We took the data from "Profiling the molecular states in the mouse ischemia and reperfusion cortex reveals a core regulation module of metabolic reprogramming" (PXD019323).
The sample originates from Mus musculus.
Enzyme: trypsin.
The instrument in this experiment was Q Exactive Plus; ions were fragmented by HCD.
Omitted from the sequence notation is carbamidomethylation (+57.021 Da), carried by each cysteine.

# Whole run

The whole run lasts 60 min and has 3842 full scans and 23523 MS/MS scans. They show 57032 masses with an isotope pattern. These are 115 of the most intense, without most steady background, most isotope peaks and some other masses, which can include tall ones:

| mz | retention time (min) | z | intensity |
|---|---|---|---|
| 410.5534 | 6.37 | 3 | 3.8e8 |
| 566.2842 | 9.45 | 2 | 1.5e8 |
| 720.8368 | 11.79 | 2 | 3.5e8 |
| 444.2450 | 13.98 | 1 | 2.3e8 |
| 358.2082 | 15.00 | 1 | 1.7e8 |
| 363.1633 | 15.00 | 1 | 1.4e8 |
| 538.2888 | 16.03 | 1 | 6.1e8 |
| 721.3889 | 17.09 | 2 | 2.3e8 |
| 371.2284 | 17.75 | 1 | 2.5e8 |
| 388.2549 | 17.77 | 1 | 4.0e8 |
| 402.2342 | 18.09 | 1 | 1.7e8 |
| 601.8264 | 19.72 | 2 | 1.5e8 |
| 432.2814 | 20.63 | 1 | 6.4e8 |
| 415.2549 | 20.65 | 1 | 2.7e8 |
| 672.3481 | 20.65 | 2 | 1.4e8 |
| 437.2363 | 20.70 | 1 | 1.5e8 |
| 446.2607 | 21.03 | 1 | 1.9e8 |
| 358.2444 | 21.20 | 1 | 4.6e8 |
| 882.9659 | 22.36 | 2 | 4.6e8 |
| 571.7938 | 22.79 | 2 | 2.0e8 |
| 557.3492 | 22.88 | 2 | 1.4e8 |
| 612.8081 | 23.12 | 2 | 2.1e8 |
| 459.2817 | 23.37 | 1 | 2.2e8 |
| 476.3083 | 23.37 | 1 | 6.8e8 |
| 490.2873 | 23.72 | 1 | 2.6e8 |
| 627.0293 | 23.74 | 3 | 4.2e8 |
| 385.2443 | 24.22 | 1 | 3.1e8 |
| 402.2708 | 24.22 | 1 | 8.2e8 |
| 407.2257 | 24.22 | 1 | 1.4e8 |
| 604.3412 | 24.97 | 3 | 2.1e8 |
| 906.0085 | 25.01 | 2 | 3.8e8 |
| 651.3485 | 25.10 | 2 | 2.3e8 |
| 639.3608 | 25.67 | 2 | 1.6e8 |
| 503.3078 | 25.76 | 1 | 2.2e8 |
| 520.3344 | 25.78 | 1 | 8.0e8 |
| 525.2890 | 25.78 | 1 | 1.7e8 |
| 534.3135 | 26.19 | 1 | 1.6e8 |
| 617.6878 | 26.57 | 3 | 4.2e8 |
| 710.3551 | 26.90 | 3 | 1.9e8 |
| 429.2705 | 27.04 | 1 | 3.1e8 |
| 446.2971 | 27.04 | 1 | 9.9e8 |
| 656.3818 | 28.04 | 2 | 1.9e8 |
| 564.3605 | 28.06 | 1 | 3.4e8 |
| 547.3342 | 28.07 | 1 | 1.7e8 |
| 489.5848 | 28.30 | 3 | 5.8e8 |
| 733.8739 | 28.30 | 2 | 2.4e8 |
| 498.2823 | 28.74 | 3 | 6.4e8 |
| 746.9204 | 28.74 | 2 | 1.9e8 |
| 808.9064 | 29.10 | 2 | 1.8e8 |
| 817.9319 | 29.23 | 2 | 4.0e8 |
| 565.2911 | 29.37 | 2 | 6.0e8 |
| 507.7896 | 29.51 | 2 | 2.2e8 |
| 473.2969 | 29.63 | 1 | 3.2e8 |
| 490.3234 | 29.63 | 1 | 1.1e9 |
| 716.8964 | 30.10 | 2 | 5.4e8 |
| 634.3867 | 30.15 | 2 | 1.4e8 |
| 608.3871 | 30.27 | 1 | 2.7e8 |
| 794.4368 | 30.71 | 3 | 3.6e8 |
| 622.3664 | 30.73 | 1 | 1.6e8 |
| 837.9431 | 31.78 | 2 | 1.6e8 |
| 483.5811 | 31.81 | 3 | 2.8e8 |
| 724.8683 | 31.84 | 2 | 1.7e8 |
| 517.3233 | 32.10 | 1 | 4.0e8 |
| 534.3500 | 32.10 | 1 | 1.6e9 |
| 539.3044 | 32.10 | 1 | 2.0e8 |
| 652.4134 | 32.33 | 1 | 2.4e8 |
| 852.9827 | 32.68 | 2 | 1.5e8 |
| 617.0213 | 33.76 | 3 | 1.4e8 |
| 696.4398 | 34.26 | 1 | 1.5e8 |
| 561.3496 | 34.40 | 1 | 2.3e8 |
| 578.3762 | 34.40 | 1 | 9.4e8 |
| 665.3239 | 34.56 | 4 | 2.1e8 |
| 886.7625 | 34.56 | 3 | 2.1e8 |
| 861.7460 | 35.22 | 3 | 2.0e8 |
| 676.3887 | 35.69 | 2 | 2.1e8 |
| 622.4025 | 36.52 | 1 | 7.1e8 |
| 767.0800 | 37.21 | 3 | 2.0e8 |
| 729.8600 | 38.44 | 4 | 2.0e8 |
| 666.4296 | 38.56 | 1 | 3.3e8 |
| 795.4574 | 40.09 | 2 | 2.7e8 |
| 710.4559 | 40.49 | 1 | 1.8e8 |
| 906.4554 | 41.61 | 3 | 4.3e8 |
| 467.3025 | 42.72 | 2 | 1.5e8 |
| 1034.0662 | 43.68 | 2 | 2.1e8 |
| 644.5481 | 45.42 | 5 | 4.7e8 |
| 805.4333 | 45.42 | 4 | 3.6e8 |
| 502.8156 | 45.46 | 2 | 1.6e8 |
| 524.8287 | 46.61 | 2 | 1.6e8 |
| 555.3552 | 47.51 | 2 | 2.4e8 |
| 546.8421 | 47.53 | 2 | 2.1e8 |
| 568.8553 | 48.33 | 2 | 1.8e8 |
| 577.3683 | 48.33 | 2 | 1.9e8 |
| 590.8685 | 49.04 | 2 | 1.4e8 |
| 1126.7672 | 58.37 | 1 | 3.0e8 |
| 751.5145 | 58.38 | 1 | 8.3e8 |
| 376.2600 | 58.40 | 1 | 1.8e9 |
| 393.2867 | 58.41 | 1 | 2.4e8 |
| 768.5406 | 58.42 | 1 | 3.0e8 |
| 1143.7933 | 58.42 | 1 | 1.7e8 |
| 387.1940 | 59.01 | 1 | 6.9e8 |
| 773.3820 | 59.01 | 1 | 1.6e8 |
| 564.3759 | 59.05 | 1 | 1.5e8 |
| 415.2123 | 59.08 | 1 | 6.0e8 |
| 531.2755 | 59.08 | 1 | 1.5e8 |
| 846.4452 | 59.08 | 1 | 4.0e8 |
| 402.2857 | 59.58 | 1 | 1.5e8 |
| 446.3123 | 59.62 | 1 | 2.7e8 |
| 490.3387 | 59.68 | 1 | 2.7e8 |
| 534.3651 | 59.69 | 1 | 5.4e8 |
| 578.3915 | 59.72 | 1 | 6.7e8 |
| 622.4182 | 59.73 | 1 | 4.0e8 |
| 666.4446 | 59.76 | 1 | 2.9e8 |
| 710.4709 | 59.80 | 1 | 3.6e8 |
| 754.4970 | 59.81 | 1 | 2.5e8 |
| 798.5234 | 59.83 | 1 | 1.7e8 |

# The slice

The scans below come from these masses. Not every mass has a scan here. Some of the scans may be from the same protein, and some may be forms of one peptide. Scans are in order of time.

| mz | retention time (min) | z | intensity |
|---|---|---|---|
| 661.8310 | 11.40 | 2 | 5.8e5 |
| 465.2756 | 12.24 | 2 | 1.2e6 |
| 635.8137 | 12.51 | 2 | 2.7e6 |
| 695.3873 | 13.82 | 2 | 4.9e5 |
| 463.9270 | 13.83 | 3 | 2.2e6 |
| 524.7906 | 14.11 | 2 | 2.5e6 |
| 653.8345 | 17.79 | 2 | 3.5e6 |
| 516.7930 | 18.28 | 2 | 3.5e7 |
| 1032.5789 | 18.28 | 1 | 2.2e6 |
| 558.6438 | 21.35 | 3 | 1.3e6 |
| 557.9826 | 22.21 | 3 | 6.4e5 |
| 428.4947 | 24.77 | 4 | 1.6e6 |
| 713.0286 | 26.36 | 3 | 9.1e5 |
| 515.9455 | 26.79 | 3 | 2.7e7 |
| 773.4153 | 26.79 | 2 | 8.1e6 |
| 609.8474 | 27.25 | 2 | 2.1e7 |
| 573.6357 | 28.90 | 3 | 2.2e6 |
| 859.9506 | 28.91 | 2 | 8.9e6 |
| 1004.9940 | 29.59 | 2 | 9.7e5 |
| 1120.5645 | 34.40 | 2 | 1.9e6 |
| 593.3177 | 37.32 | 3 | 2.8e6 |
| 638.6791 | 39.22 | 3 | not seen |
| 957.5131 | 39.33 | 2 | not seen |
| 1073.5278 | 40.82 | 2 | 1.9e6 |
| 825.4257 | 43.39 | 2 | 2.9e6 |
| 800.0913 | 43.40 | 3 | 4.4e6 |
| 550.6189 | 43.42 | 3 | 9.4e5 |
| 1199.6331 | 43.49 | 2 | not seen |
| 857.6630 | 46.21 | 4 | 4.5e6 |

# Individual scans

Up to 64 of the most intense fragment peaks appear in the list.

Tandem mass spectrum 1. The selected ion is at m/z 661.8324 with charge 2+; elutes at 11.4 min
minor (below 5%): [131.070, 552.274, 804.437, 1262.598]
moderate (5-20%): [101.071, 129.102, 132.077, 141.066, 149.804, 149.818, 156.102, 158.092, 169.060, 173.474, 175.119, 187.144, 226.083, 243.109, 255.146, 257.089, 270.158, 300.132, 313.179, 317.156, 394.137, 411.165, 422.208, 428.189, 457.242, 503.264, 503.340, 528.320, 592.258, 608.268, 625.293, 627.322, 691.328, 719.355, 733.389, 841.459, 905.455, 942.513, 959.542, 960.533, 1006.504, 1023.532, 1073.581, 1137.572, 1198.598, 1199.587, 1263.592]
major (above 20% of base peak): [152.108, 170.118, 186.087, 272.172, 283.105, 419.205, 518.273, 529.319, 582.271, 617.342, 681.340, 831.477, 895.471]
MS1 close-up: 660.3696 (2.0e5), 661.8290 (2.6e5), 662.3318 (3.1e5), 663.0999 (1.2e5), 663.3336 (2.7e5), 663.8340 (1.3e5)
Fragment annotation:
ion	m/z
y1 +R	175.119
y2 +P	272.172
y3 +M[Oxidation]	419.205
y4 +Y	582.271
y5 +V	681.340
y6 +K[hydroxyisobutyryl]	895.471
y7 +Q	1023.532
y8 +N	1137.572
b2 +AN	186.087
b3 +N	300.132
b4 +Q	428.189
y2-NH3	255.146
y4-CH4SO	518.273
y5-CH4SO	617.342
y6-CH4SO	831.477
y7-NH3	1006.504
y8-CH4SO	1073.581
b2-NH3	169.060
b3-NH3	283.105
b4-NH3	411.165
b5-NH3	625.293
a2	158.092
internal NQK[hydroxyisobutyryl]	457.242
imm Q	101.071
Ranking:
1. ANNQK[hydroxyisobutyryl]VYM[Oxidation]PR - 90%

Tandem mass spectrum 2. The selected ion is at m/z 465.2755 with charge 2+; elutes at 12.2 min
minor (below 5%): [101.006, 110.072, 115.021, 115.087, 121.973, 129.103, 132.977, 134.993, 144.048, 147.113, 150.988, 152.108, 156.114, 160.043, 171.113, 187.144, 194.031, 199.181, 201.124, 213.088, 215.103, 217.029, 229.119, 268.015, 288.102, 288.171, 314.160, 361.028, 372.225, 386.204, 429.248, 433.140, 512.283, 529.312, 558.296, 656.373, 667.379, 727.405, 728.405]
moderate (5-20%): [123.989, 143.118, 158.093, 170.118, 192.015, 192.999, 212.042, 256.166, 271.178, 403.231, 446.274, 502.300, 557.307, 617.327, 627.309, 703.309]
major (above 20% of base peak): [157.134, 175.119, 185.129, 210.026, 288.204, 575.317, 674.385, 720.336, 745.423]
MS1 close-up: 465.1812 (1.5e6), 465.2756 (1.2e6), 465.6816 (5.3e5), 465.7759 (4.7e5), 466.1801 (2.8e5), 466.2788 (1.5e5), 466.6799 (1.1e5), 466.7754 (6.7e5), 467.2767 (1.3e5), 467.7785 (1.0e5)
Fragment annotation:
ion	m/z
y1 +R	175.119
y3 +GK[hydroxyisobutyryl]	446.274
y4 +E	575.317
y5 +V	674.385
y6 +A	745.423
b2 +AL	185.129
b3 +A	256.166
y1-NH3	158.093
y2-NH3	372.225
y3-NH3	429.248
y4-H2O	557.307
y4-NH3	558.296
y5-H2O	656.373
y6-H2O	727.405
a2	157.134
internal AV-CO	143.118
internal AV	171.113
internal VE-CO	201.124
internal VE	229.119
Ranking:
1. ALAVEGK[hydroxyisobutyryl]R - 90%

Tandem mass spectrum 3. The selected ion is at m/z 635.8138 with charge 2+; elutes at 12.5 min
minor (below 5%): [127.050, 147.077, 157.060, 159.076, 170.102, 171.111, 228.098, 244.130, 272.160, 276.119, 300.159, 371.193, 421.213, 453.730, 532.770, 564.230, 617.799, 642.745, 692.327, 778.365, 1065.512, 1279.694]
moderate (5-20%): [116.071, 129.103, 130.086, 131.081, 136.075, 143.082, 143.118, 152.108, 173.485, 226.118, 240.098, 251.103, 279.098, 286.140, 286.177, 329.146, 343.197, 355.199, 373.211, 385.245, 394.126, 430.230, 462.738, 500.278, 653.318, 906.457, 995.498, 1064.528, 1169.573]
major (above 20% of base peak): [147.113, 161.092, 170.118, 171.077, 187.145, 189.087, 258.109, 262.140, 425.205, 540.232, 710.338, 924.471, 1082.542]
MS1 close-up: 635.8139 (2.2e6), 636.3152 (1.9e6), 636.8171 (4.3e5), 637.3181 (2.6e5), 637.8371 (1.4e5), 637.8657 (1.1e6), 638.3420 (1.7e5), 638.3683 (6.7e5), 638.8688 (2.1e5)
Fragment annotation:
ion	m/z
y1 +K	147.113
y2 +D	262.140
y3 +Y	425.205
y4 +D	540.232
y5 +I	653.318
y6 +G	710.338
y7 +K[hydroxyisobutyryl]	924.471
y7^2+	462.738
y8 +A	995.498
y9 +S	1082.542
y10 +S	1169.573
b2 +TS	189.087
b3 +S	276.119
y1-H2O	129.103
y1-NH3	130.086
y2-H2O	244.130
y6-H2O	692.327
y7-H2O	906.457
y7-H2O^2+	453.730
y9-H2O	1064.528
y9-NH3	1065.512
y9-H2O^2+	532.770
b2-H2O	171.077
b3-H2O	258.109
b4-H2O	329.146
a2	161.092
internal SA-CO	131.081
internal GI-CO	143.118
internal SA	159.076
internal GI	171.111
internal DY-CO	251.103
internal K[hydroxyisobutyryl]G	272.160
internal DY	279.098
internal GID	286.140
internal AK[hydroxyisobutyryl]	286.177
internal AK[hydroxyisobutyryl]G	343.197
internal SAK[hydroxyisobutyryl]-H2O	355.199
internal SAK[hydroxyisobutyryl]	373.211
internal K[hydroxyisobutyryl]GI	385.245
internal DYD	394.126
internal SAK[hydroxyisobutyryl]G	430.230
imm Y	136.075
Ranking:
1. TSSAK[hydroxyisobutyryl]GIDYDK - 90%

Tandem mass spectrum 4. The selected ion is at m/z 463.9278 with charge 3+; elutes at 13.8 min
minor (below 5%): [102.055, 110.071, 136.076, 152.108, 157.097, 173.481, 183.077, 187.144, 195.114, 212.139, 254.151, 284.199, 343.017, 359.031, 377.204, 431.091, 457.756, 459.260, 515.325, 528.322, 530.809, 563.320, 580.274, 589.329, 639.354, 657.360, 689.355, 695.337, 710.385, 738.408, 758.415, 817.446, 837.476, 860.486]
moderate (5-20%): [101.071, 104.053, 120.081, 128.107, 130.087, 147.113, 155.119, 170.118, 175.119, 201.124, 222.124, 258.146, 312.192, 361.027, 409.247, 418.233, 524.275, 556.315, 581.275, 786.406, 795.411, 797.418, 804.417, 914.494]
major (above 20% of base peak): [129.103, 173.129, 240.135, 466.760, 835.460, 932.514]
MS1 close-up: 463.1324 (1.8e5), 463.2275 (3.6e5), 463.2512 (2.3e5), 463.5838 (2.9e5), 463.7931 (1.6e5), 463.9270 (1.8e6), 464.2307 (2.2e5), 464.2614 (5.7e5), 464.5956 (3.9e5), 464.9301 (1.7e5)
Fragment annotation:
ion	m/z
y1 +K	147.113
y3 +TE	377.204
y4 +F	524.275
y5 +K[hydroxyisobutyryl]	738.408
y6 +P	835.460
y6^2+	418.233
y7 +P	932.514
y7^2+	466.760
y8^2+ +K	530.809
b2 +TV	201.124
y1-H2O	129.103
y1-NH3	130.087
y2-H2O	258.146
y6-H2O	817.446
y7-H2O	914.494
y7-H2O^2+	457.756
a2	173.129
internal PP	195.114
internal PK[hydroxyisobutyryl]-CO	284.199
internal PK[hydroxyisobutyryl]	312.192
internal PPK[hydroxyisobutyryl]	409.247
internal PK[hydroxyisobutyryl]F	459.260
internal PPK[hydroxyisobutyryl]F	556.315
internal PPK[hydroxyisobutyryl]FT	657.360
internal PK[hydroxyisobutyryl]FTE	689.355
internal PPK[hydroxyisobutyryl]FTE	786.406
imm E	102.055
imm F	120.081
Ranking:
1. TVEKPPK[hydroxyisobutyryl]FTEK - 90%

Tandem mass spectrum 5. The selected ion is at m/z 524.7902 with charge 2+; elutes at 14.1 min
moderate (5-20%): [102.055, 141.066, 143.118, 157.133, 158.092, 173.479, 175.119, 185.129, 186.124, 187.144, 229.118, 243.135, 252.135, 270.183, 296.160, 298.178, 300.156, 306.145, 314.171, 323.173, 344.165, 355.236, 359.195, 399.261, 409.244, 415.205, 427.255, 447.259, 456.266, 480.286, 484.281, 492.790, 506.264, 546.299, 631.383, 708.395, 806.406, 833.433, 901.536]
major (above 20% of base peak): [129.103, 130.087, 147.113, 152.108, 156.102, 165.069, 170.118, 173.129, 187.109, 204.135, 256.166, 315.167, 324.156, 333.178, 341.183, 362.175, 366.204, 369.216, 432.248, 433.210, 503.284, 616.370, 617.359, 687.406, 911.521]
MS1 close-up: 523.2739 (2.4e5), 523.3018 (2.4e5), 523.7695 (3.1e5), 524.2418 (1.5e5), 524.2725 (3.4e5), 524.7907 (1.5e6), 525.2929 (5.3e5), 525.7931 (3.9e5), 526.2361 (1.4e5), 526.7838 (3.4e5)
Fragment annotation:
ion	m/z
y1 +K	147.113
y2 +G	204.135
y3 +E	333.178
y4 +V	432.248
y5 +A	503.284
y6 +L	616.370
y7 +A	687.406
y8 +K[hydroxyisobutyryl]	901.536
b2 +M[Oxidation]K[hydroxyisobutyryl]	362.175
b3 +A	433.210
b4 +L	546.299
y1-H2O	129.103
y1-NH3	130.087
y2-H2O	186.124
y2-NH3	187.109
y3-H2O	315.167
b2-CH4SO	298.178
b2-H2O	344.165
b3-CH4SO	369.216
b3-H2O	415.205
prec-CH4SO^2+	492.790
internal AL-CO	157.133
internal AL	185.129
internal VE	229.118
internal ALA	256.166
internal AVE	300.156
internal ALAV	355.236
internal K[hydroxyisobutyryl]AL	399.261
imm E	102.055
Ranking:
1. M[Oxidation]K[hydroxyisobutyryl]ALAVEGK - 90%

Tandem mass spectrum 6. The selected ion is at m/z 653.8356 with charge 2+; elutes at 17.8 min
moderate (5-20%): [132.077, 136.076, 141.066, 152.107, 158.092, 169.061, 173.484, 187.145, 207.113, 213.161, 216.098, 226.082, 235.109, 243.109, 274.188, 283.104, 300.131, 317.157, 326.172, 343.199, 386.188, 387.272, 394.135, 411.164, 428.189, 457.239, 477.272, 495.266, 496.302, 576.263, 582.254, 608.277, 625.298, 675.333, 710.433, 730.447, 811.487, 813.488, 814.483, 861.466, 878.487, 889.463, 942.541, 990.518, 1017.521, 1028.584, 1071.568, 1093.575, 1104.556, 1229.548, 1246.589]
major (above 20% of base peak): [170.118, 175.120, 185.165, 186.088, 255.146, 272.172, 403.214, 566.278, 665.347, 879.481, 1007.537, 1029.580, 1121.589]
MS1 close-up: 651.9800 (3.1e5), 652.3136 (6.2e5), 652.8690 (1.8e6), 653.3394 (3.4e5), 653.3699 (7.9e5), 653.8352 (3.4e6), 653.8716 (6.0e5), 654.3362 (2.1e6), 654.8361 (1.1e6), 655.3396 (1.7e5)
Against scan 1, this peptide measures about 15.99 Da lighter. Shared peaks include scan 1's b2, b3, b4, y1 and y2. Moved by the same mass: that scan's y3 to 403.214, y4 to 566.278, y5 to 665.347, y6 to 879.481, y7 to 1007.537.
Fragment annotation:
ion	m/z
y1 +R	175.120
y2 +P	272.172
y3 +M	403.214
y4 +Y	566.278
y5 +V	665.347
y6 +K[hydroxyisobutyryl]	879.481
y7 +Q	1007.537
y8 +N	1121.589
b2 +AN	186.088
b3 +N	300.131
b4 +Q	428.189
y2-NH3	255.146
y3-NH3	386.188
y7-NH3	990.518
y8-NH3	1104.556
b2-NH3	169.061
b3-NH3	283.104
b4-NH3	411.164
b5-NH3	625.298
a2	158.092
internal NQ	243.109
internal QK[hydroxyisobutyryl]	343.199
internal NQK[hydroxyisobutyryl]	457.239
internal K[hydroxyisobutyryl]VY	477.272
imm Y	136.076
Ranking:
1. ANNQK[hydroxyisobutyryl]VYMPR - 90%

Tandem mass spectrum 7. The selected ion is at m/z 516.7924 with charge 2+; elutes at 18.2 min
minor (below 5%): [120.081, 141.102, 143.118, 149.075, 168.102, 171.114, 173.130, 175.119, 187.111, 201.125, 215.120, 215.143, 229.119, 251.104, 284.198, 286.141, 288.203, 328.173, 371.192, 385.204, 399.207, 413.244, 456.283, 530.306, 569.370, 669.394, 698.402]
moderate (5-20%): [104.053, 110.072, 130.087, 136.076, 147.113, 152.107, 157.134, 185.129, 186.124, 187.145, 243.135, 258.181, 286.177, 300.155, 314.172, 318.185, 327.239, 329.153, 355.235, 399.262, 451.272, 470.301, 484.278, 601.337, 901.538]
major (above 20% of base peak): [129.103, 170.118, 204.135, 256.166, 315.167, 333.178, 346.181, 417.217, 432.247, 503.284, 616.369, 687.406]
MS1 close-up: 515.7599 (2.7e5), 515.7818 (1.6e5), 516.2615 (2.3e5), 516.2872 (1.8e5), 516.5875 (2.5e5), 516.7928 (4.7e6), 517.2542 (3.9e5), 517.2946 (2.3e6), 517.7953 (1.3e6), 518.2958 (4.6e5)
Relative to scan 5, this peptide measures about 16.00 Da lighter. The peaks in common include scan 5's y1, y2, y3, y4, y5, y6, y7 and y8. Shifted by that mass: scan 5's b2 to 346.181, b3 to 417.217, b4 to 530.306.
Fragment annotation:
ion	m/z
y1 +K	147.113
y2 +G	204.135
y3 +E	333.178
y4 +V	432.247
y5 +A	503.284
y6 +L	616.369
y7 +A	687.406
y8 +K[hydroxyisobutyryl]	901.538
y8^2+	451.272
b2 +MK[hydroxyisobutyryl]	346.181
b3 +A	417.217
b4 +L	530.306
b5 +A	601.337
y1-H2O	129.103
y1-NH3	130.087
y2-H2O	186.124
y2-NH3	187.111
y3-H2O	315.167
y7-H2O	669.394
b2-H2O	328.173
b2-NH3	329.153
b3-H2O	399.207
a2	318.185
internal AV-CO	143.118
internal AL-CO	157.134
internal AV	171.114
internal AL	185.129
internal VE-CO	201.125
internal VE	229.119
internal ALA	256.166
internal K[hydroxyisobutyryl]A-CO	258.181
internal LAV	284.198
internal VEG	286.141
internal K[hydroxyisobutyryl]A	286.177
internal AVE	300.155
internal ALAV	355.235
internal K[hydroxyisobutyryl]AL	399.262
internal LAVE	413.244
internal K[hydroxyisobutyryl]ALA	470.301
imm M	104.053
Ranking:
1. MK[hydroxyisobutyryl]ALAVEGK - 90%

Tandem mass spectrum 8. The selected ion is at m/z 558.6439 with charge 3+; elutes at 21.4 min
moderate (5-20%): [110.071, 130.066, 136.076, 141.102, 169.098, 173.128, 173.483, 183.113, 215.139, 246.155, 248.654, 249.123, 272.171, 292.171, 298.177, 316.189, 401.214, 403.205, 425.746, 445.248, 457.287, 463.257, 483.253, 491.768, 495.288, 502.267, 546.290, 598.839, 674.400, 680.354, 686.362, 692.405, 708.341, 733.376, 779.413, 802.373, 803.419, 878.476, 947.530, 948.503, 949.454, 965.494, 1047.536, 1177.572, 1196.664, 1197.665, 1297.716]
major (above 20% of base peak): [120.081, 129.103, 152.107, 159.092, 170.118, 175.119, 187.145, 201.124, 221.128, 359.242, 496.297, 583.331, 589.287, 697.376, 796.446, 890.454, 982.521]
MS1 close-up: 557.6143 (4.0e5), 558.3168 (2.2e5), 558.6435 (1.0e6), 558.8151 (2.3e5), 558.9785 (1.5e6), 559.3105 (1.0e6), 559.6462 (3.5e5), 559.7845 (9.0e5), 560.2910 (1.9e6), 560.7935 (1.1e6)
Fragment annotation:
ion	m/z
y1 +R	175.119
y2 +A	246.155
y3 +L	359.242
y4 +H	496.297
y4^2+	248.654
y5 +S	583.331
y5^2+	292.171
y6 +N	697.376
y7 +V	796.446
y8 +W	982.521
y8^2+	491.768
b2 +K[hydroxyisobutyryl]T	316.189
b3 +F	463.257
b5 +TK	692.405
b6 +W	878.476
b8^2+ +VN	546.290
y6-NH3	680.354
y7-NH3	779.413
y8-NH3	965.494
y8-NH3^2+	483.253
b2-H2O	298.177
b3-H2O	445.248
b5-H2O	674.400
a1	187.145
internal TF-CO	221.128
internal TF	249.123
imm H	110.071
imm F	120.081
imm W	159.092
Ranking:
1. K[hydroxyisobutyryl]TFTKWVNSHLAR - 80%
2. KTFTK[hydroxyisobutyryl]WVNSHLAR - 5%
Localization is not certain.

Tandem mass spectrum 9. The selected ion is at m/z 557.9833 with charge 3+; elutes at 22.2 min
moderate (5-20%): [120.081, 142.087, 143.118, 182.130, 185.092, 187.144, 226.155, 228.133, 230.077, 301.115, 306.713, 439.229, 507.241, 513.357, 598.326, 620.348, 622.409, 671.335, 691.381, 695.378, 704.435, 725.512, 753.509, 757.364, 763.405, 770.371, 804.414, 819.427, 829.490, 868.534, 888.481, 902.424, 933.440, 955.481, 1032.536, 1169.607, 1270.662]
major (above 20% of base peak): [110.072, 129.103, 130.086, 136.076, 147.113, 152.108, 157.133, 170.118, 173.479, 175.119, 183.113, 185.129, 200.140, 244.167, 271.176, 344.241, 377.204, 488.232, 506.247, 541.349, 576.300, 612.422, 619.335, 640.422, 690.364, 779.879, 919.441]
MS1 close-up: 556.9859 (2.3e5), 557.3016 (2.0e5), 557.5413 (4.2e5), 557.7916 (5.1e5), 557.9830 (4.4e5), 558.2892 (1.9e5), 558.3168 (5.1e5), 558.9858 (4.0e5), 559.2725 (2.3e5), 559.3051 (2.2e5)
Fragment annotation:
ion	m/z
y1 +K	147.113
y3 +TE	377.204
y4 +E	506.247
y5 +I	619.335
y6 +A	690.364
y7 +N	804.414
y8 +D	919.441
y9 +L	1032.536
b4	541.349
b4^2+	271.176
b5 +V	640.422
b6 +L	753.509
b7 +D	868.534
b13^2+	763.405
y1-H2O	129.103
y1-NH3	130.086
y4-H2O	488.232
y8-NH3	902.424
b5-H2O	622.409
a5	612.422
a6	725.512
internal DNA	301.115
Ranking:
1. RIGK[hydroxyisobutyryl]VLDNAIETEK - 85%

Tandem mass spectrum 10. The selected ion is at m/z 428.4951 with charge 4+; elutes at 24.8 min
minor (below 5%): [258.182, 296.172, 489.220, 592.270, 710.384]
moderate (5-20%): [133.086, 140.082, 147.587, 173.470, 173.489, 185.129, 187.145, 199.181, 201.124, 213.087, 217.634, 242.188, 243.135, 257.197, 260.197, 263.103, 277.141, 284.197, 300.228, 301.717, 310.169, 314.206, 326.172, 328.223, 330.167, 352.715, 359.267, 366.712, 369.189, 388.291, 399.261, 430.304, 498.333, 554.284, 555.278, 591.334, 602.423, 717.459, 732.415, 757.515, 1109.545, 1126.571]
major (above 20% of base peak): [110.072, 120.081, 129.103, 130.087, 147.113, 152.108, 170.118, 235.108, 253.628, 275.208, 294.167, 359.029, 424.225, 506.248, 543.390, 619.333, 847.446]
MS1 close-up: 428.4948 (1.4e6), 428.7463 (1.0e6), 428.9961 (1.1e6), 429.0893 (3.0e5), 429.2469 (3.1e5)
Fragment annotation:
ion	m/z
y1 +K	147.113
y2 +K	275.208
y3 +L	388.291
y4 +K[hydroxyisobutyryl]	602.423
y4^2+	301.717
y5 +D	717.459
b2 +HR	294.167
b2^2+	147.587
b4 +PD	506.248
b4^2+	253.628
b5 +L	619.333
b5^2+	310.169
b6 +I	732.415
b6^2+	366.712
b7 +D	847.446
b7^2+	424.225
b9 +FD	1109.545
b9^2+	555.278
y1-H2O	129.103
y1-NH3	130.087
y2-H2O	257.197
y2-NH3	258.182
b2-NH3	277.141
b4-NH3	489.220
a5	591.334
internal PD	213.087
internal DF-CO	235.108
internal LK	242.188
internal DF	263.103
internal K[hydroxyisobutyryl]L-CO	300.228
internal PDL	326.172
internal K[hydroxyisobutyryl]L	328.223
internal DK[hydroxyisobutyryl]	330.167
internal RPD	369.189
internal PDLID	554.284
imm H	110.072
imm F	120.081
Ranking:
1. HRPDLIDFDK[hydroxyisobutyryl]LKK - 90%

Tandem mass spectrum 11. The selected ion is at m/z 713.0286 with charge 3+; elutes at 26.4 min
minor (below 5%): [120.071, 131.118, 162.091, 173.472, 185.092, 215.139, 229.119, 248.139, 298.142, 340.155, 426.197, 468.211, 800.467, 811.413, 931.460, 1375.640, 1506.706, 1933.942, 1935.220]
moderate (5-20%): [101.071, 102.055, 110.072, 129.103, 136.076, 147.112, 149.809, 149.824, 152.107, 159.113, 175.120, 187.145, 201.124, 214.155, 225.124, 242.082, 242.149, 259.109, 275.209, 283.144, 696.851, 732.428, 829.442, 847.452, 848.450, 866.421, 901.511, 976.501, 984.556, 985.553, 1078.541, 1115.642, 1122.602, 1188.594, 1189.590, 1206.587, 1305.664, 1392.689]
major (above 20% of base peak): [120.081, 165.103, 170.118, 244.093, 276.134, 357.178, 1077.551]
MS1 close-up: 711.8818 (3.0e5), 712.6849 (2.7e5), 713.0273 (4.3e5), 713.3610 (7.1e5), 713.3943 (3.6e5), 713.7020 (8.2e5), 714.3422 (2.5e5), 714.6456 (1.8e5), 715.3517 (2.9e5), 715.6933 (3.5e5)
Fragment annotation:
ion	m/z
y1 +K	147.112
y2 +K	275.209
y5 +NK[hydroxyisobutyryl]E	732.428
y6 +D	847.452
y7 +E	976.501
y8 +T	1077.551
y9 +E	1206.587
y10 +V	1305.664
y11 +S	1392.689
y11^2+	696.851
y15^2+	931.460
b2 +FQ	276.134
y1-H2O	129.103
y6-H2O	829.442
y9-H2O	1188.594
y11-NH3	1375.640
y14-NH3^2+	866.421
b2-NH3	259.109
a2	248.139
internal IS	201.124
internal QI-CO	214.155
internal DI	229.119
internal QI	242.149
internal QD	244.093
internal IQD	357.178
imm Q	101.071
imm E	102.055
imm F	120.081
y9-H2O iso1	1189.590
Ranking:
1. FQIQDISVETEDNK[hydroxyisobutyryl]EKK - 85%

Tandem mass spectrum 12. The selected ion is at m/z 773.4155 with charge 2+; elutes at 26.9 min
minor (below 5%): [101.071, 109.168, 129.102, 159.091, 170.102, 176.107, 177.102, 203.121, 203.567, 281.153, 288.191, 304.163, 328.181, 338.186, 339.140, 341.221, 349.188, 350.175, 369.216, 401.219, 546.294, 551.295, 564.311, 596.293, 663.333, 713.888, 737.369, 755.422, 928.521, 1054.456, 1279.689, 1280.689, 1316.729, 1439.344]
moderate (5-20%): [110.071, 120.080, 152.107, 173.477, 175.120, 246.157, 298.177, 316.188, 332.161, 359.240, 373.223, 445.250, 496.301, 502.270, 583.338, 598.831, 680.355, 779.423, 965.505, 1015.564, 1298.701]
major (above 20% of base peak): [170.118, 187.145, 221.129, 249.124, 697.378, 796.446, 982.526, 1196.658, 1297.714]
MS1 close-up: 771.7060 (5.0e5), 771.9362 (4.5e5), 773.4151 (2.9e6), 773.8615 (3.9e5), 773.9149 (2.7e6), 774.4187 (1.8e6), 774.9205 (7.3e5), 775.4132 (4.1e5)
Fragment annotation:
ion	m/z
y1 +R	175.120
y2 +A	246.157
y3 +L	359.240
y4 +H	496.301
y5 +S	583.338
y6 +N	697.378
y6^2+	349.188
y7 +V	796.446
y8 +W	982.526
y9 +K[hydroxyisobutyryl]	1196.658
y9^2+	598.831
y10 +T	1297.714
b2 +TF	249.124
b3 +T	350.175
b4 +K[hydroxyisobutyryl]	564.311
y6-NH3	680.355
y7-NH3	779.423
y8-NH3	965.505
y10-H2O	1279.689
y10-NH3	1280.689
y11-H2O^2+	713.888
b3-H2O	332.161
b4-H2O	546.294
a2	221.129
internal TK[hydroxyisobutyryl]-CO	288.191
internal TK[hydroxyisobutyryl]-H2O	298.177
internal TK[hydroxyisobutyryl]	316.188
internal SHL	338.186
internal NSH	339.140
internal K[hydroxyisobutyryl]W-CO	373.223
internal K[hydroxyisobutyryl]W	401.219
internal TK[hydroxyisobutyryl]W	502.270
imm H	110.071
imm F	120.080
imm W	159.091
Ranking:
1. TFTK[hydroxyisobutyryl]WVNSHLAR - 90%

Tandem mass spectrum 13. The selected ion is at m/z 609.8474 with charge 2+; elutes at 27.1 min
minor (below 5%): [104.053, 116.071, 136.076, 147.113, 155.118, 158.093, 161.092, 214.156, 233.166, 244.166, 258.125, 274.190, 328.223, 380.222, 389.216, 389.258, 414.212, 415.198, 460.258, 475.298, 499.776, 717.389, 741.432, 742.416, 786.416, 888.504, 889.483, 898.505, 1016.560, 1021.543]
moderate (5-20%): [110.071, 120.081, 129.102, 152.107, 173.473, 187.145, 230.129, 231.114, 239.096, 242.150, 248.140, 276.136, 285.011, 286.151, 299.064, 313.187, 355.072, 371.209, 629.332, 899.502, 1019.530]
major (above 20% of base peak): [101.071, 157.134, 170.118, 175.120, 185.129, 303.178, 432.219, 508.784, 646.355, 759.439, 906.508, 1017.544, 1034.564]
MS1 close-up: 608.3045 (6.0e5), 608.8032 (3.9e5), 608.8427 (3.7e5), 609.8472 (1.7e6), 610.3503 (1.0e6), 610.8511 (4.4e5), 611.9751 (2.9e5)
Fragment annotation:
ion	m/z
y1 +R	175.120
y2 +Q	303.178
y3 +E	432.219
y4 +K[hydroxyisobutyryl]	646.355
y5 +L	759.439
y5^2+	380.222
y6 +F	906.508
y7 +Q	1034.564
b2 +AL	185.129
b3 +Q	313.187
b4 +F	460.258
y1-NH3	158.093
y2-NH3	286.151
y3-H2O	414.212
y3-NH3	415.198
y4-NH3	629.332
y5-H2O	741.432
y5-NH3	742.416
y6-H2O	888.504
y6-NH3	889.483
y7-H2O	1016.560
y7-NH3	1017.544
y7-H2O^2+	508.784
b7-H2O	898.505
a2	157.134
internal LQ-CO	214.156
internal LQ	242.150
internal QF-CO	248.140
internal QF	276.136
internal LK[hydroxyisobutyryl]	328.223
imm Q	101.071
imm F	120.081
Ranking:
1. ALQFLK[hydroxyisobutyryl]EQR - 90%

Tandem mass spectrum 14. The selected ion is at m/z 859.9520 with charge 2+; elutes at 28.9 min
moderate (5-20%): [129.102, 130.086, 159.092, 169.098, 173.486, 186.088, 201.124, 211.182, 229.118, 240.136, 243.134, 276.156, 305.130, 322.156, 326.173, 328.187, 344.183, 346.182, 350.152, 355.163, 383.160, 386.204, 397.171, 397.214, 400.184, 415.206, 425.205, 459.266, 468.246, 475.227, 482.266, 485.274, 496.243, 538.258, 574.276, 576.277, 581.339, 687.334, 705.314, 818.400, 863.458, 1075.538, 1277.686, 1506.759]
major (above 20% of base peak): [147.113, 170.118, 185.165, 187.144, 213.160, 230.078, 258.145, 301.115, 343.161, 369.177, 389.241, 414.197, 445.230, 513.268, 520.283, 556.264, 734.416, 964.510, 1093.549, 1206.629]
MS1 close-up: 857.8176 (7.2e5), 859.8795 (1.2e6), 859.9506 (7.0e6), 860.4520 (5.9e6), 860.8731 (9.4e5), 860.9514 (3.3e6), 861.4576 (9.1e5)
Fragment annotation:
ion	m/z
y1 +K	147.113
y2 +E	276.156
y3 +I	389.241
y4 +M	520.283
y5 +K[hydroxyisobutyryl]	734.416
y6 +E	863.458
y7 +T	964.510
y8 +E	1093.549
y9 +I	1206.629
y10 +A	1277.686
y12 +DN	1506.759
b2 +VL	213.160
b3 +D	328.187
b5 +NA	513.268
y1-H2O	129.102
y1-NH3	130.086
y2-H2O	258.145
y8-H2O	1075.538
b4-NH3	425.205
b5-NH3	496.243
a2	185.165
a5	485.274
internal NA	186.088
internal LD-CO	201.124
internal LD	229.118
internal DN	230.078
internal IE	243.134
internal DNA	301.115
internal EK[hydroxyisobutyryl]-H2O	326.173
internal LDN	343.161
internal EK[hydroxyisobutyryl]	344.183
internal K[hydroxyisobutyryl]M	346.182
internal LDNA	414.197
internal TEK[hydroxyisobutyryl]	445.230
internal K[hydroxyisobutyryl]MI	459.266
internal EK[hydroxyisobutyryl]M	475.227
internal ETEK[hydroxyisobutyryl]	574.276
Ranking:
1. VLDNAIETEK[hydroxyisobutyryl]MIEK - 90%

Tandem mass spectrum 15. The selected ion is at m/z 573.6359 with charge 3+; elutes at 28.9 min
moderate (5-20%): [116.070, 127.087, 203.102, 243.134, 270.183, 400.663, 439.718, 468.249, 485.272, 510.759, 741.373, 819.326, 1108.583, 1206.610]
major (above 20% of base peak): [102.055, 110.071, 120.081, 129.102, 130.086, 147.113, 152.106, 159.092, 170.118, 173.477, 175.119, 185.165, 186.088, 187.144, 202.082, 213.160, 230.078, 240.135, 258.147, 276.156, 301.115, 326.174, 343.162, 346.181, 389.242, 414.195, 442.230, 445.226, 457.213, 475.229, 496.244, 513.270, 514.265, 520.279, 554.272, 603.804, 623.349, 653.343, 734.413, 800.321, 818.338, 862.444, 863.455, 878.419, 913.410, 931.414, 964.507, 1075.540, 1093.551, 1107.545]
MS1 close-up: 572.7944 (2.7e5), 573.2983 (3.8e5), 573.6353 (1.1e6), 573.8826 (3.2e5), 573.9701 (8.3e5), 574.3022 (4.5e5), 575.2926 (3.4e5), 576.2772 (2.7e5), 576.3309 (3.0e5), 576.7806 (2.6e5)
The same neutral mass as scan 14, at another charge and at about the same time. Shared peaks include that scan's y2, y3, y4, y5, y6, y7, y8 and y9.
Fragment annotation:
ion	m/z
y1 +K	147.113
y2 +E	276.156
y3 +I	389.242
y4 +M	520.279
y5 +K[hydroxyisobutyryl]	734.413
y6 +E	863.455
y7 +T	964.507
y8 +E	1093.551
y9 +I	1206.610
b2 +VL	213.160
b4 +DN	442.230
b5 +A	513.270
y1-H2O	129.102
y1-NH3	130.086
y2-H2O	258.147
y8-H2O	1075.540
b5-NH3	496.244
a2	185.165
a5	485.272
internal DNA	301.115
internal LDN	343.162
imm E	102.055
Ranking:
1. VLDNAIETEK[hydroxyisobutyryl]MIEK - 90%

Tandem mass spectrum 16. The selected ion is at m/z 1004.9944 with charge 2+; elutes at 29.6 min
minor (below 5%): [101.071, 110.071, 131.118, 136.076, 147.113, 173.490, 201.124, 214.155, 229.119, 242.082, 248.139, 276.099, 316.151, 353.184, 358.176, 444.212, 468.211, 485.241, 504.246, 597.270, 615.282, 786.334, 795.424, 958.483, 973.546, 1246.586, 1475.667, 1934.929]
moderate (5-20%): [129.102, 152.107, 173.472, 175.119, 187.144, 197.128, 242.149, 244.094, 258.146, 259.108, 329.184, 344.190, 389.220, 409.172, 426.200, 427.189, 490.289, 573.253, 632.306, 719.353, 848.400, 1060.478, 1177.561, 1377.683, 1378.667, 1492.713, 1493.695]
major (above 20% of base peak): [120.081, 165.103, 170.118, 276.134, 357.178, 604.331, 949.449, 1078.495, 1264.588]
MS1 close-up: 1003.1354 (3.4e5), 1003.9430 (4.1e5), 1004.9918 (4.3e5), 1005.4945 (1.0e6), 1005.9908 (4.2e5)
Relative to scan 11, this peptide measures about 128.09 Da lighter. The peaks in common include scan 11's b2 and y1. Shifted by that mass: that scan's y5 to 604.331 (y4 here), y6 to 719.353 (y5 here), y7 to 848.400 (y6 here), y8 to 949.449 (y7 here), y9 to 1078.495 (y8 here).
Fragment annotation:
ion	m/z
y1 +K	147.113
y3 +K[hydroxyisobutyryl]E	490.289
y4 +N	604.331
y5 +D	719.353
y6 +E	848.400
y7 +T	949.449
y8 +E	1078.495
y9 +V	1177.561
y10 +S	1264.588
y11 +I	1377.683
y12 +D	1492.713
b2 +FQ	276.134
b3 +I	389.220
b5 +QD	632.306
y1-H2O	129.102
y2-H2O	258.146
y8-H2O	1060.478
y10-H2O	1246.586
y12-NH3	1475.667
b2-NH3	259.108
b5-NH3	615.282
a2	248.139
internal IS	201.124
internal QI-CO	214.155
internal DI	229.119
internal QI	242.149
internal QD	244.094
internal DIS	316.151
internal NK[hydroxyisobutyryl]	329.184
internal IQD	357.178
internal DNK[hydroxyisobutyryl]	444.212
internal EDNK[hydroxyisobutyryl]	573.253
imm Q	101.071
imm F	120.081
Ranking:
1. FQIQDISVETEDNK[hydroxyisobutyryl]EK - 90%

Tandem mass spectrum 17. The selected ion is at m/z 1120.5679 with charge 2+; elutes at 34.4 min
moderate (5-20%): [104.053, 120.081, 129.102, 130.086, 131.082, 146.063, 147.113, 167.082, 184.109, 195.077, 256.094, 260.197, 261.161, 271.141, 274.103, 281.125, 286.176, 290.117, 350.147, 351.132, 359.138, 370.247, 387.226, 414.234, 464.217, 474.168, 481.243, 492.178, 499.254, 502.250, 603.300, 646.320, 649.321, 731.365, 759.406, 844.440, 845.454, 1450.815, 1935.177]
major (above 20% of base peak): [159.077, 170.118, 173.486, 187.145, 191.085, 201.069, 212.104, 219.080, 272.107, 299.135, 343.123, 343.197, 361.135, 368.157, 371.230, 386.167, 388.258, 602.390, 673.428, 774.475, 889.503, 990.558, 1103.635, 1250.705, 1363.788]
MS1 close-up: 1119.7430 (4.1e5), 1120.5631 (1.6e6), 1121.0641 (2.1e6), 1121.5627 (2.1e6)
Fragment annotation:
ion	m/z
y1 +K	147.113
y2 +I	260.197
y3 +Q	388.258
y4 +K[hydroxyisobutyryl]	602.390
y5 +A	673.428
y6 +T	774.475
y7 +D	889.503
y8 +T	990.558
y9 +L	1103.635
y10 +F	1250.705
y11 +I	1363.788
y12 +S	1450.815
b2 +MS	219.080
b3 +A	290.117
b5 +SD	492.178
y1-H2O	129.102
y1-NH3	130.086
y3-H2O	370.247
y3-NH3	371.230
b2-H2O	201.069
b3-H2O	272.107
b4-H2O	359.138
b5-H2O	474.168
a2	191.085
internal SA-CO	131.082
internal SA	159.077
internal PN-CO	184.109
internal PN	212.104
internal ASD-H2O	256.094
internal IF	261.161
internal ASD	274.103
internal PNS-H2O	281.125
internal AK[hydroxyisobutyryl]	286.176
internal PNS	299.135
internal K[hydroxyisobutyryl]Q	343.197
internal SASD	361.135
internal PNSS	386.167
internal TAK[hydroxyisobutyryl]	387.226
internal AK[hydroxyisobutyryl]Q	414.234
internal PNSSI	499.254
internal DTAK[hydroxyisobutyryl]	502.250
internal PNSSIF	646.320
imm M	104.053
imm F	120.081
Ranking:
1. MSASDPNSSIFLTDTAK[hydroxyisobutyryl]QIK - 90%

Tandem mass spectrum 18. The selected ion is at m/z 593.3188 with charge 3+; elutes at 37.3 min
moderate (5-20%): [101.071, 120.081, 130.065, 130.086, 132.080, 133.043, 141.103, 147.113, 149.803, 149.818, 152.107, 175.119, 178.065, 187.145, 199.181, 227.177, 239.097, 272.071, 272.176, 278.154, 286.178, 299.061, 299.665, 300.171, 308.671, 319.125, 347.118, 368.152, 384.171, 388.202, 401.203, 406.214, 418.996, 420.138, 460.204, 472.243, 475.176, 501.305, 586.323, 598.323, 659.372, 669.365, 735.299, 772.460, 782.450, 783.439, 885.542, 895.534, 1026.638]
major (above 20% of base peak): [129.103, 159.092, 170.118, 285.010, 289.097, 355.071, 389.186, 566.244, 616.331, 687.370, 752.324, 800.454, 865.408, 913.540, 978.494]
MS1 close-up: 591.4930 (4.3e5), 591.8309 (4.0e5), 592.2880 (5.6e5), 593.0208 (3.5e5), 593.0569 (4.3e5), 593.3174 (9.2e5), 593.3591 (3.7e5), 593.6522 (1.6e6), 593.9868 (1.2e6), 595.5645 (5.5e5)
Fragment annotation:
ion	m/z
y1 +K	147.113
y2 +M	278.154
y3 +Q	406.214
y4 +C	566.244
y5 +W	752.324
y6 +L	865.408
y7 +L	978.494
b4	501.305
b5 +D	616.331
b5^2+	308.671
b6 +A	687.370
b7 +L	800.454
b8 +L	913.540
y1-H2O	129.103
y1-NH3	130.086
y3-H2O	388.202
y3-NH3	389.186
y5-NH3	735.299
y5-NH3^2+	368.152
b5-H2O	598.323
b5-H2O^2+	299.665
b6-H2O	669.365
b7-H2O	782.450
b8-H2O	895.534
a6	659.372
a7	772.460
a8	885.542
internal LL-CO	199.181
internal LL	227.177
internal LW-CO	272.176
internal AK[hydroxyisobutyryl]	286.178
internal CQ	289.097
internal LW	300.171
internal WC-CO	319.125
internal WC	347.118
internal AK[hydroxyisobutyryl]D	401.203
internal CQM	420.138
internal LWC	460.204
internal AK[hydroxyisobutyryl]DA	472.243
internal WCQ	475.176
imm Q	101.071
imm C(cam)	133.043
imm W	159.092
Ranking:
1. KSAK[hydroxyisobutyryl]DALLLWCQMK - 75%
2. K[hydroxyisobutyryl]SAKDALLLWCQMK - 10%
Localization is not certain.

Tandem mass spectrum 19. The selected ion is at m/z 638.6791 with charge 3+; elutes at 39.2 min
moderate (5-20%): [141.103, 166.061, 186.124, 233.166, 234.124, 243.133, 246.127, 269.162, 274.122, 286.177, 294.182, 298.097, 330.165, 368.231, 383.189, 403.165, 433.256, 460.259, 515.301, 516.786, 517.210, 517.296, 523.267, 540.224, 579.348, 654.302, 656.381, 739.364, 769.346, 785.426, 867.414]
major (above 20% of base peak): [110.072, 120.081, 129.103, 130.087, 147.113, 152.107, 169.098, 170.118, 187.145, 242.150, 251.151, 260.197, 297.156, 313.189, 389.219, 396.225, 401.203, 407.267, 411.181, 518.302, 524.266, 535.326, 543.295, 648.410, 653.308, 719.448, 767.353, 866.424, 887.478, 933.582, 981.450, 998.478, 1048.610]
Fragment annotation:
ion	m/z
y1 +K	147.113
y2 +L	260.197
y3 +F	407.267
y4 +Q	535.326
y5 +L	648.410
y6 +A	719.448
y7 +K[hydroxyisobutyryl]	933.582
y8 +D	1048.610
b2 +IH	251.151
b3 +C	411.181
b4 +L	524.266
b5 +E	653.308
b6 +N	767.353
b7 +V	866.424
b8 +D	981.450
y1-H2O	129.103
y1-NH3	130.087
y4-NH3	518.302
a3	383.189
internal LQ	242.150
internal LE	243.133
internal CL-CO	246.127
internal CL	274.122
internal K[hydroxyisobutyryl]A	286.177
internal HC	298.097
internal ALQ	313.189
internal DK[hydroxyisobutyryl]	330.165
internal LQF	389.219
internal DK[hydroxyisobutyryl]A	401.203
internal CLE	403.165
internal ALQF	460.259
internal CLEN	517.210
internal HCLE	540.224
imm H	110.072
imm F	120.081
Ranking:
1. IHCLENVDK[hydroxyisobutyryl]ALQFLK - 90%

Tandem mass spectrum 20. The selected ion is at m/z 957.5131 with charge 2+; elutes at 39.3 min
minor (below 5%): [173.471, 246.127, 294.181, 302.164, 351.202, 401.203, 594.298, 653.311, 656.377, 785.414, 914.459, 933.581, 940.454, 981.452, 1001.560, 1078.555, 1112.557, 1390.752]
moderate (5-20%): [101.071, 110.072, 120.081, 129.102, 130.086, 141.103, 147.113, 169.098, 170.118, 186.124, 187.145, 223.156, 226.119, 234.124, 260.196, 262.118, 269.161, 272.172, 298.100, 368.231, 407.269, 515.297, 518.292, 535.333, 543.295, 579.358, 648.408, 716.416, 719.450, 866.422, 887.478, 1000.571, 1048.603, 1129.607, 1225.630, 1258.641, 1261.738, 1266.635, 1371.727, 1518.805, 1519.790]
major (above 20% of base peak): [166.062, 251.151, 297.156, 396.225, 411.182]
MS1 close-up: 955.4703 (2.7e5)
Same neutral mass as scan 19, at another charge and at about the same time. Shared peaks include that scan's y1, y2, y3, y4, y5, y6, y7 and y8.
Fragment annotation:
ion	m/z
y1 +K	147.113
y2 +L	260.196
y3 +F	407.269
y4 +Q	535.333
y5 +L	648.408
y6 +A	719.450
y7 +K[hydroxyisobutyryl]	933.581
y8 +D	1048.603
y10 +NV	1261.738
y11 +E	1390.752
b2 +IH	251.151
b3 +C	411.182
b5 +LE	653.311
b7 +NV	866.422
b8 +D	981.452
b10 +K[hydroxyisobutyryl]A	1266.635
y1-H2O	129.102
y1-NH3	130.086
y4-NH3	518.292
a2	223.156
internal DK[hydroxyisobutyryl]A	401.203
imm Q	101.071
imm H	110.072
imm F	120.081
Ranking:
1. IHCLENVDK[hydroxyisobutyryl]ALQFLK - 90%

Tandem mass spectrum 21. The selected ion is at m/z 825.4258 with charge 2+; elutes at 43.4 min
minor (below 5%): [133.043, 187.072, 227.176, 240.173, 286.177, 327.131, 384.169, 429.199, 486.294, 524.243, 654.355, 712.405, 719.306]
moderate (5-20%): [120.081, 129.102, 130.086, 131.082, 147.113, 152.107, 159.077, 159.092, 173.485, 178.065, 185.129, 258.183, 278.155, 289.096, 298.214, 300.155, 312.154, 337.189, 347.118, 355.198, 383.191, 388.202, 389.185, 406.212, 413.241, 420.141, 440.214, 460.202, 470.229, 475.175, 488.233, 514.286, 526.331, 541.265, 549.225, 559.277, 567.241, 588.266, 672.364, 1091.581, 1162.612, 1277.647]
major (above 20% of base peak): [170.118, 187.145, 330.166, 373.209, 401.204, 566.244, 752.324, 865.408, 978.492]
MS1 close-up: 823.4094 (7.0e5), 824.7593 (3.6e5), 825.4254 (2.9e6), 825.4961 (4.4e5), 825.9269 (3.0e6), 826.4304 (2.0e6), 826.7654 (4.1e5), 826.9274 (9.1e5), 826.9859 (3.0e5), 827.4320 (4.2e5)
Fragment annotation:
ion	m/z
y1 +K	147.113
y2 +M	278.155
y3 +Q	406.212
y4 +C	566.244
y5 +W	752.324
y6 +L	865.408
y7 +L	978.492
y8 +L	1091.581
y9 +A	1162.612
y10 +D	1277.647
b2 +SA	159.077
b3 +K[hydroxyisobutyryl]	373.209
b4 +D	488.233
b5 +A	559.277
b6 +L	672.364
y1-H2O	129.102
y1-NH3	130.086
y3-H2O	388.202
y3-NH3	389.185
y4-NH3	549.225
b3-H2O	355.198
b4-H2O	470.229
b5-H2O	541.265
b6-H2O	654.355
a2	131.082
internal AL	185.129
internal DA	187.072
internal LL	227.176
internal AK[hydroxyisobutyryl]-CO	258.183
internal AK[hydroxyisobutyryl]	286.177
internal CQ	289.096
internal ALL	298.214
internal DAL	300.155
internal K[hydroxyisobutyryl]D	330.166
internal WC	347.118
internal AK[hydroxyisobutyryl]D	401.204
internal DALL	413.241
internal CQM	420.141
internal LWC	460.202
internal WCQ	475.175
internal K[hydroxyisobutyryl]DAL	514.286
imm C(cam)	133.043
imm W	159.092
Ranking:
1. SAK[hydroxyisobutyryl]DALLLWCQMK - 90%

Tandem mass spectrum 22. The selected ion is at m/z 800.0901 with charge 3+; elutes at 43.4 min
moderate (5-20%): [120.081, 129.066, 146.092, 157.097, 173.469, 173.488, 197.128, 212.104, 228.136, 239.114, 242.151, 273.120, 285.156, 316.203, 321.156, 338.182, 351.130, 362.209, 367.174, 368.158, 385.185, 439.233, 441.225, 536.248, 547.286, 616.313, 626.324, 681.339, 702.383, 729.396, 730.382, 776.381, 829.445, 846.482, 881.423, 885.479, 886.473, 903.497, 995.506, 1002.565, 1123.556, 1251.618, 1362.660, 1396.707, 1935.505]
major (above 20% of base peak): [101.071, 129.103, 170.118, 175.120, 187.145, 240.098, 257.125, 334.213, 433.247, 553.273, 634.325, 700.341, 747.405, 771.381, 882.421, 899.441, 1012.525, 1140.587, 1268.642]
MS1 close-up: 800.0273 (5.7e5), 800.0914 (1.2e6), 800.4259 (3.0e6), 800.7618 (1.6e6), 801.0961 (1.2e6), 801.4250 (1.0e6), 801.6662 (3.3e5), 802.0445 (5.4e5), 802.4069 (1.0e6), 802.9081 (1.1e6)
Fragment annotation:
ion	m/z
y1 +R	175.120
y2 +Y	338.182
y3 +T	439.233
y4 +N	553.273
y5 +F	700.341
y6 +A	771.381
y7 +Q	899.441
y8 +L	1012.525
y9 +Q	1140.587
y10 +Q	1268.642
y11 +Q	1396.707
b2 +K[hydroxyisobutyryl]F	362.209
b3 +A	433.247
b4 +N	547.286
b5 +S	634.325
b6 +L	747.405
b7 +V	846.482
b8 +G	903.497
b9 +V	1002.565
y2-NH3	321.156
y4-NH3	536.248
y7-H2O	881.423
y7-NH3	882.421
y7-H2O^2+	441.225
y8-NH3	995.506
y9-NH3	1123.556
y10-NH3	1251.618
b5-H2O	616.313
b6-H2O	729.396
b6-NH3	730.382
b7-NH3	829.445
b8-H2O	885.479
b8-NH3	886.473
a1	187.145
a2	334.213
internal VG-CO	129.103
internal VG	157.097
internal VQ	228.136
internal QL	242.151
internal QQ	257.125
internal ANS	273.120
internal GVQ	285.156
internal QQQ	385.185
imm Q	101.071
imm F	120.081
Ranking:
1. K[hydroxyisobutyryl]FANSLVGVQQQLQAFNTYR - 90%

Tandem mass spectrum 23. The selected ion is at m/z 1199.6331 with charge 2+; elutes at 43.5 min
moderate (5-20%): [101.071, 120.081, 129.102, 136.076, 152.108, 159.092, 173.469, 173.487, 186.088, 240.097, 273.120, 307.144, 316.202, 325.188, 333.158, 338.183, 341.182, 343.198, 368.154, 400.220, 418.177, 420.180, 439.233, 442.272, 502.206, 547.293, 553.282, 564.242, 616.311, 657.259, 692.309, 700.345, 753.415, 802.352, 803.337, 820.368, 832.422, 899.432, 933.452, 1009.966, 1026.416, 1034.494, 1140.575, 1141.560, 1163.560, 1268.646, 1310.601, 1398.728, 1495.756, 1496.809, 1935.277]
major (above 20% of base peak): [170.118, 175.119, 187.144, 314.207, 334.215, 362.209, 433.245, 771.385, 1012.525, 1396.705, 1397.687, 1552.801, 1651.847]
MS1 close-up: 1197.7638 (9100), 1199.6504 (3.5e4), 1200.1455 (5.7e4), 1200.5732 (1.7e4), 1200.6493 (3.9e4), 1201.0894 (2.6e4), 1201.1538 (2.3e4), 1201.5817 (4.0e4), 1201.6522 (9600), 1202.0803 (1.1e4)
The same neutral mass as scan 22, at another charge and at about the same time. The peaks in common include that scan's y4, y5, y6, y7, y8, y9, y10 and y11.
Fragment annotation:
ion	m/z
y1 +R	175.119
y2 +Y	338.183
y3 +T	439.233
y4 +N	553.282
y5 +F	700.345
y6 +A	771.385
y7 +Q	899.432
y8 +L	1012.525
y9 +Q	1140.575
y10 +Q	1268.646
y11 +Q	1396.705
y12 +V	1495.756
y13 +G	1552.801
y14 +V	1651.847
b2 +K[hydroxyisobutyryl]F	362.209
b3 +A	433.245
b4 +N	547.293
b5-H2O	616.311
a1	187.144
a2	334.215
internal AN	186.088
internal ANS	273.120
internal FAN	333.158
imm Q	101.071
imm F	120.081
imm Y	136.076
Ranking:
1. K[hydroxyisobutyryl]FANSLVGVQQQLQAFNTYR - 90%

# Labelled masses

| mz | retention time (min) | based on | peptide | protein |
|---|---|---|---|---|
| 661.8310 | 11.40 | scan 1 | ANNQK[hydroxyisobutyryl]VYM[Oxidation]PR | Sptbn1 |
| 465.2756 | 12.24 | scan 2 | ALAVEGK[hydroxyisobutyryl]R | Sptbn1 |
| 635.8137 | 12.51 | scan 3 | TSSAK[hydroxyisobutyryl]GIDYDK | Wars1 |
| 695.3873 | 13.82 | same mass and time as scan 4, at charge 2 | TVEKPPK[hydroxyisobutyryl]FTEK | Sptbn1 |
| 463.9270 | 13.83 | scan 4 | TVEKPPK[hydroxyisobutyryl]FTEK | Sptbn1 |
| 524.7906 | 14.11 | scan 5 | M[Oxidation]K[hydroxyisobutyryl]ALAVEGK | Sptbn1 |
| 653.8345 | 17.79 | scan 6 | ANNQK[hydroxyisobutyryl]VYMPR | Sptbn1 |
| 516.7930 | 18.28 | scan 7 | MK[hydroxyisobutyryl]ALAVEGK | Sptbn1 |
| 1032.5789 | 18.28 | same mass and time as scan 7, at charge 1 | MK[hydroxyisobutyryl]ALAVEGK | Sptbn1 |
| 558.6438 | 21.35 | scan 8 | K[hydroxyisobutyryl]TFTKWVNSHLAR (site uncertain) | Sptbn1 (or a close relative) |
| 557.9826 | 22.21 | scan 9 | RIGK[hydroxyisobutyryl]VLDNAIETEK | Sptbn1 |
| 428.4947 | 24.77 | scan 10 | HRPDLIDFDK[hydroxyisobutyryl]LKK | Sptbn1 |
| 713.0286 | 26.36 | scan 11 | FQIQDISVETEDNK[hydroxyisobutyryl]EKK | Sptbn1 |
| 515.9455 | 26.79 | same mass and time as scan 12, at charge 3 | TFTK[hydroxyisobutyryl]WVNSHLAR | Sptbn1 (or a close relative) |
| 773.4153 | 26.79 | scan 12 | TFTK[hydroxyisobutyryl]WVNSHLAR | Sptbn1 (or a close relative) |
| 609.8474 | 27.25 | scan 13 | ALQFLK[hydroxyisobutyryl]EQR | Sptbn1 (or a close relative) |
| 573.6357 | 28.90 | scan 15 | VLDNAIETEK[hydroxyisobutyryl]MIEK | Sptbn1 |
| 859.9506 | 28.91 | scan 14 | VLDNAIETEK[hydroxyisobutyryl]MIEK | Sptbn1 |
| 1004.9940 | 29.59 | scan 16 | FQIQDISVETEDNK[hydroxyisobutyryl]EK | Sptbn1 |
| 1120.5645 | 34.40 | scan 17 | MSASDPNSSIFLTDTAK[hydroxyisobutyryl]QIK | Wars1 |
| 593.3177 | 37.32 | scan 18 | KSAK[hydroxyisobutyryl]DALLLWCQMK (site uncertain) | Sptbn1 |
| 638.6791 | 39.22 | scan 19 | IHCLENVDK[hydroxyisobutyryl]ALQFLK | Sptbn1 (or a close relative) |
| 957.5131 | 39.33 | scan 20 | IHCLENVDK[hydroxyisobutyryl]ALQFLK | Sptbn1 (or a close relative) |
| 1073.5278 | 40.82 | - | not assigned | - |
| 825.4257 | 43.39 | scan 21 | SAK[hydroxyisobutyryl]DALLLWCQMK | Sptbn1 (or a close relative) |
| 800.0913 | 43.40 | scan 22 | K[hydroxyisobutyryl]FANSLVGVQQQLQAFNTYR | Sptbn1 |
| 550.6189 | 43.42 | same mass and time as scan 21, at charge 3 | SAK[hydroxyisobutyryl]DALLLWCQMK | Sptbn1 (or a close relative) |
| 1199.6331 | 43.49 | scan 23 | K[hydroxyisobutyryl]FANSLVGVQQQLQAFNTYR | Sptbn1 |
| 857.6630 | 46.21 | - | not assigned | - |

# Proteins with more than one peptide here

- Scans 1, 2, 4, 5, 6, 7, 8, 9, 10, 11, 12, 13, 14, 15, 16, 18, 19, 20, 21, 22 and 23: 16 peptides of Spectrin beta chain, non-erythrocytic 1 (Sptbn1, Q62261). These scans cover residues 58-70, 110-127, 157-186, 215-227, 280-306, 329-359 and 375-384 of its 2363 residues. 5 of the peptides could also come from a close relative.
- Scans 3 and 17: 2 peptides of Tryptophan--tRNA ligase, cytoplasmic (Wars1, P32921). These scans cover residues 96-106 and 354-373 of its 481 residues.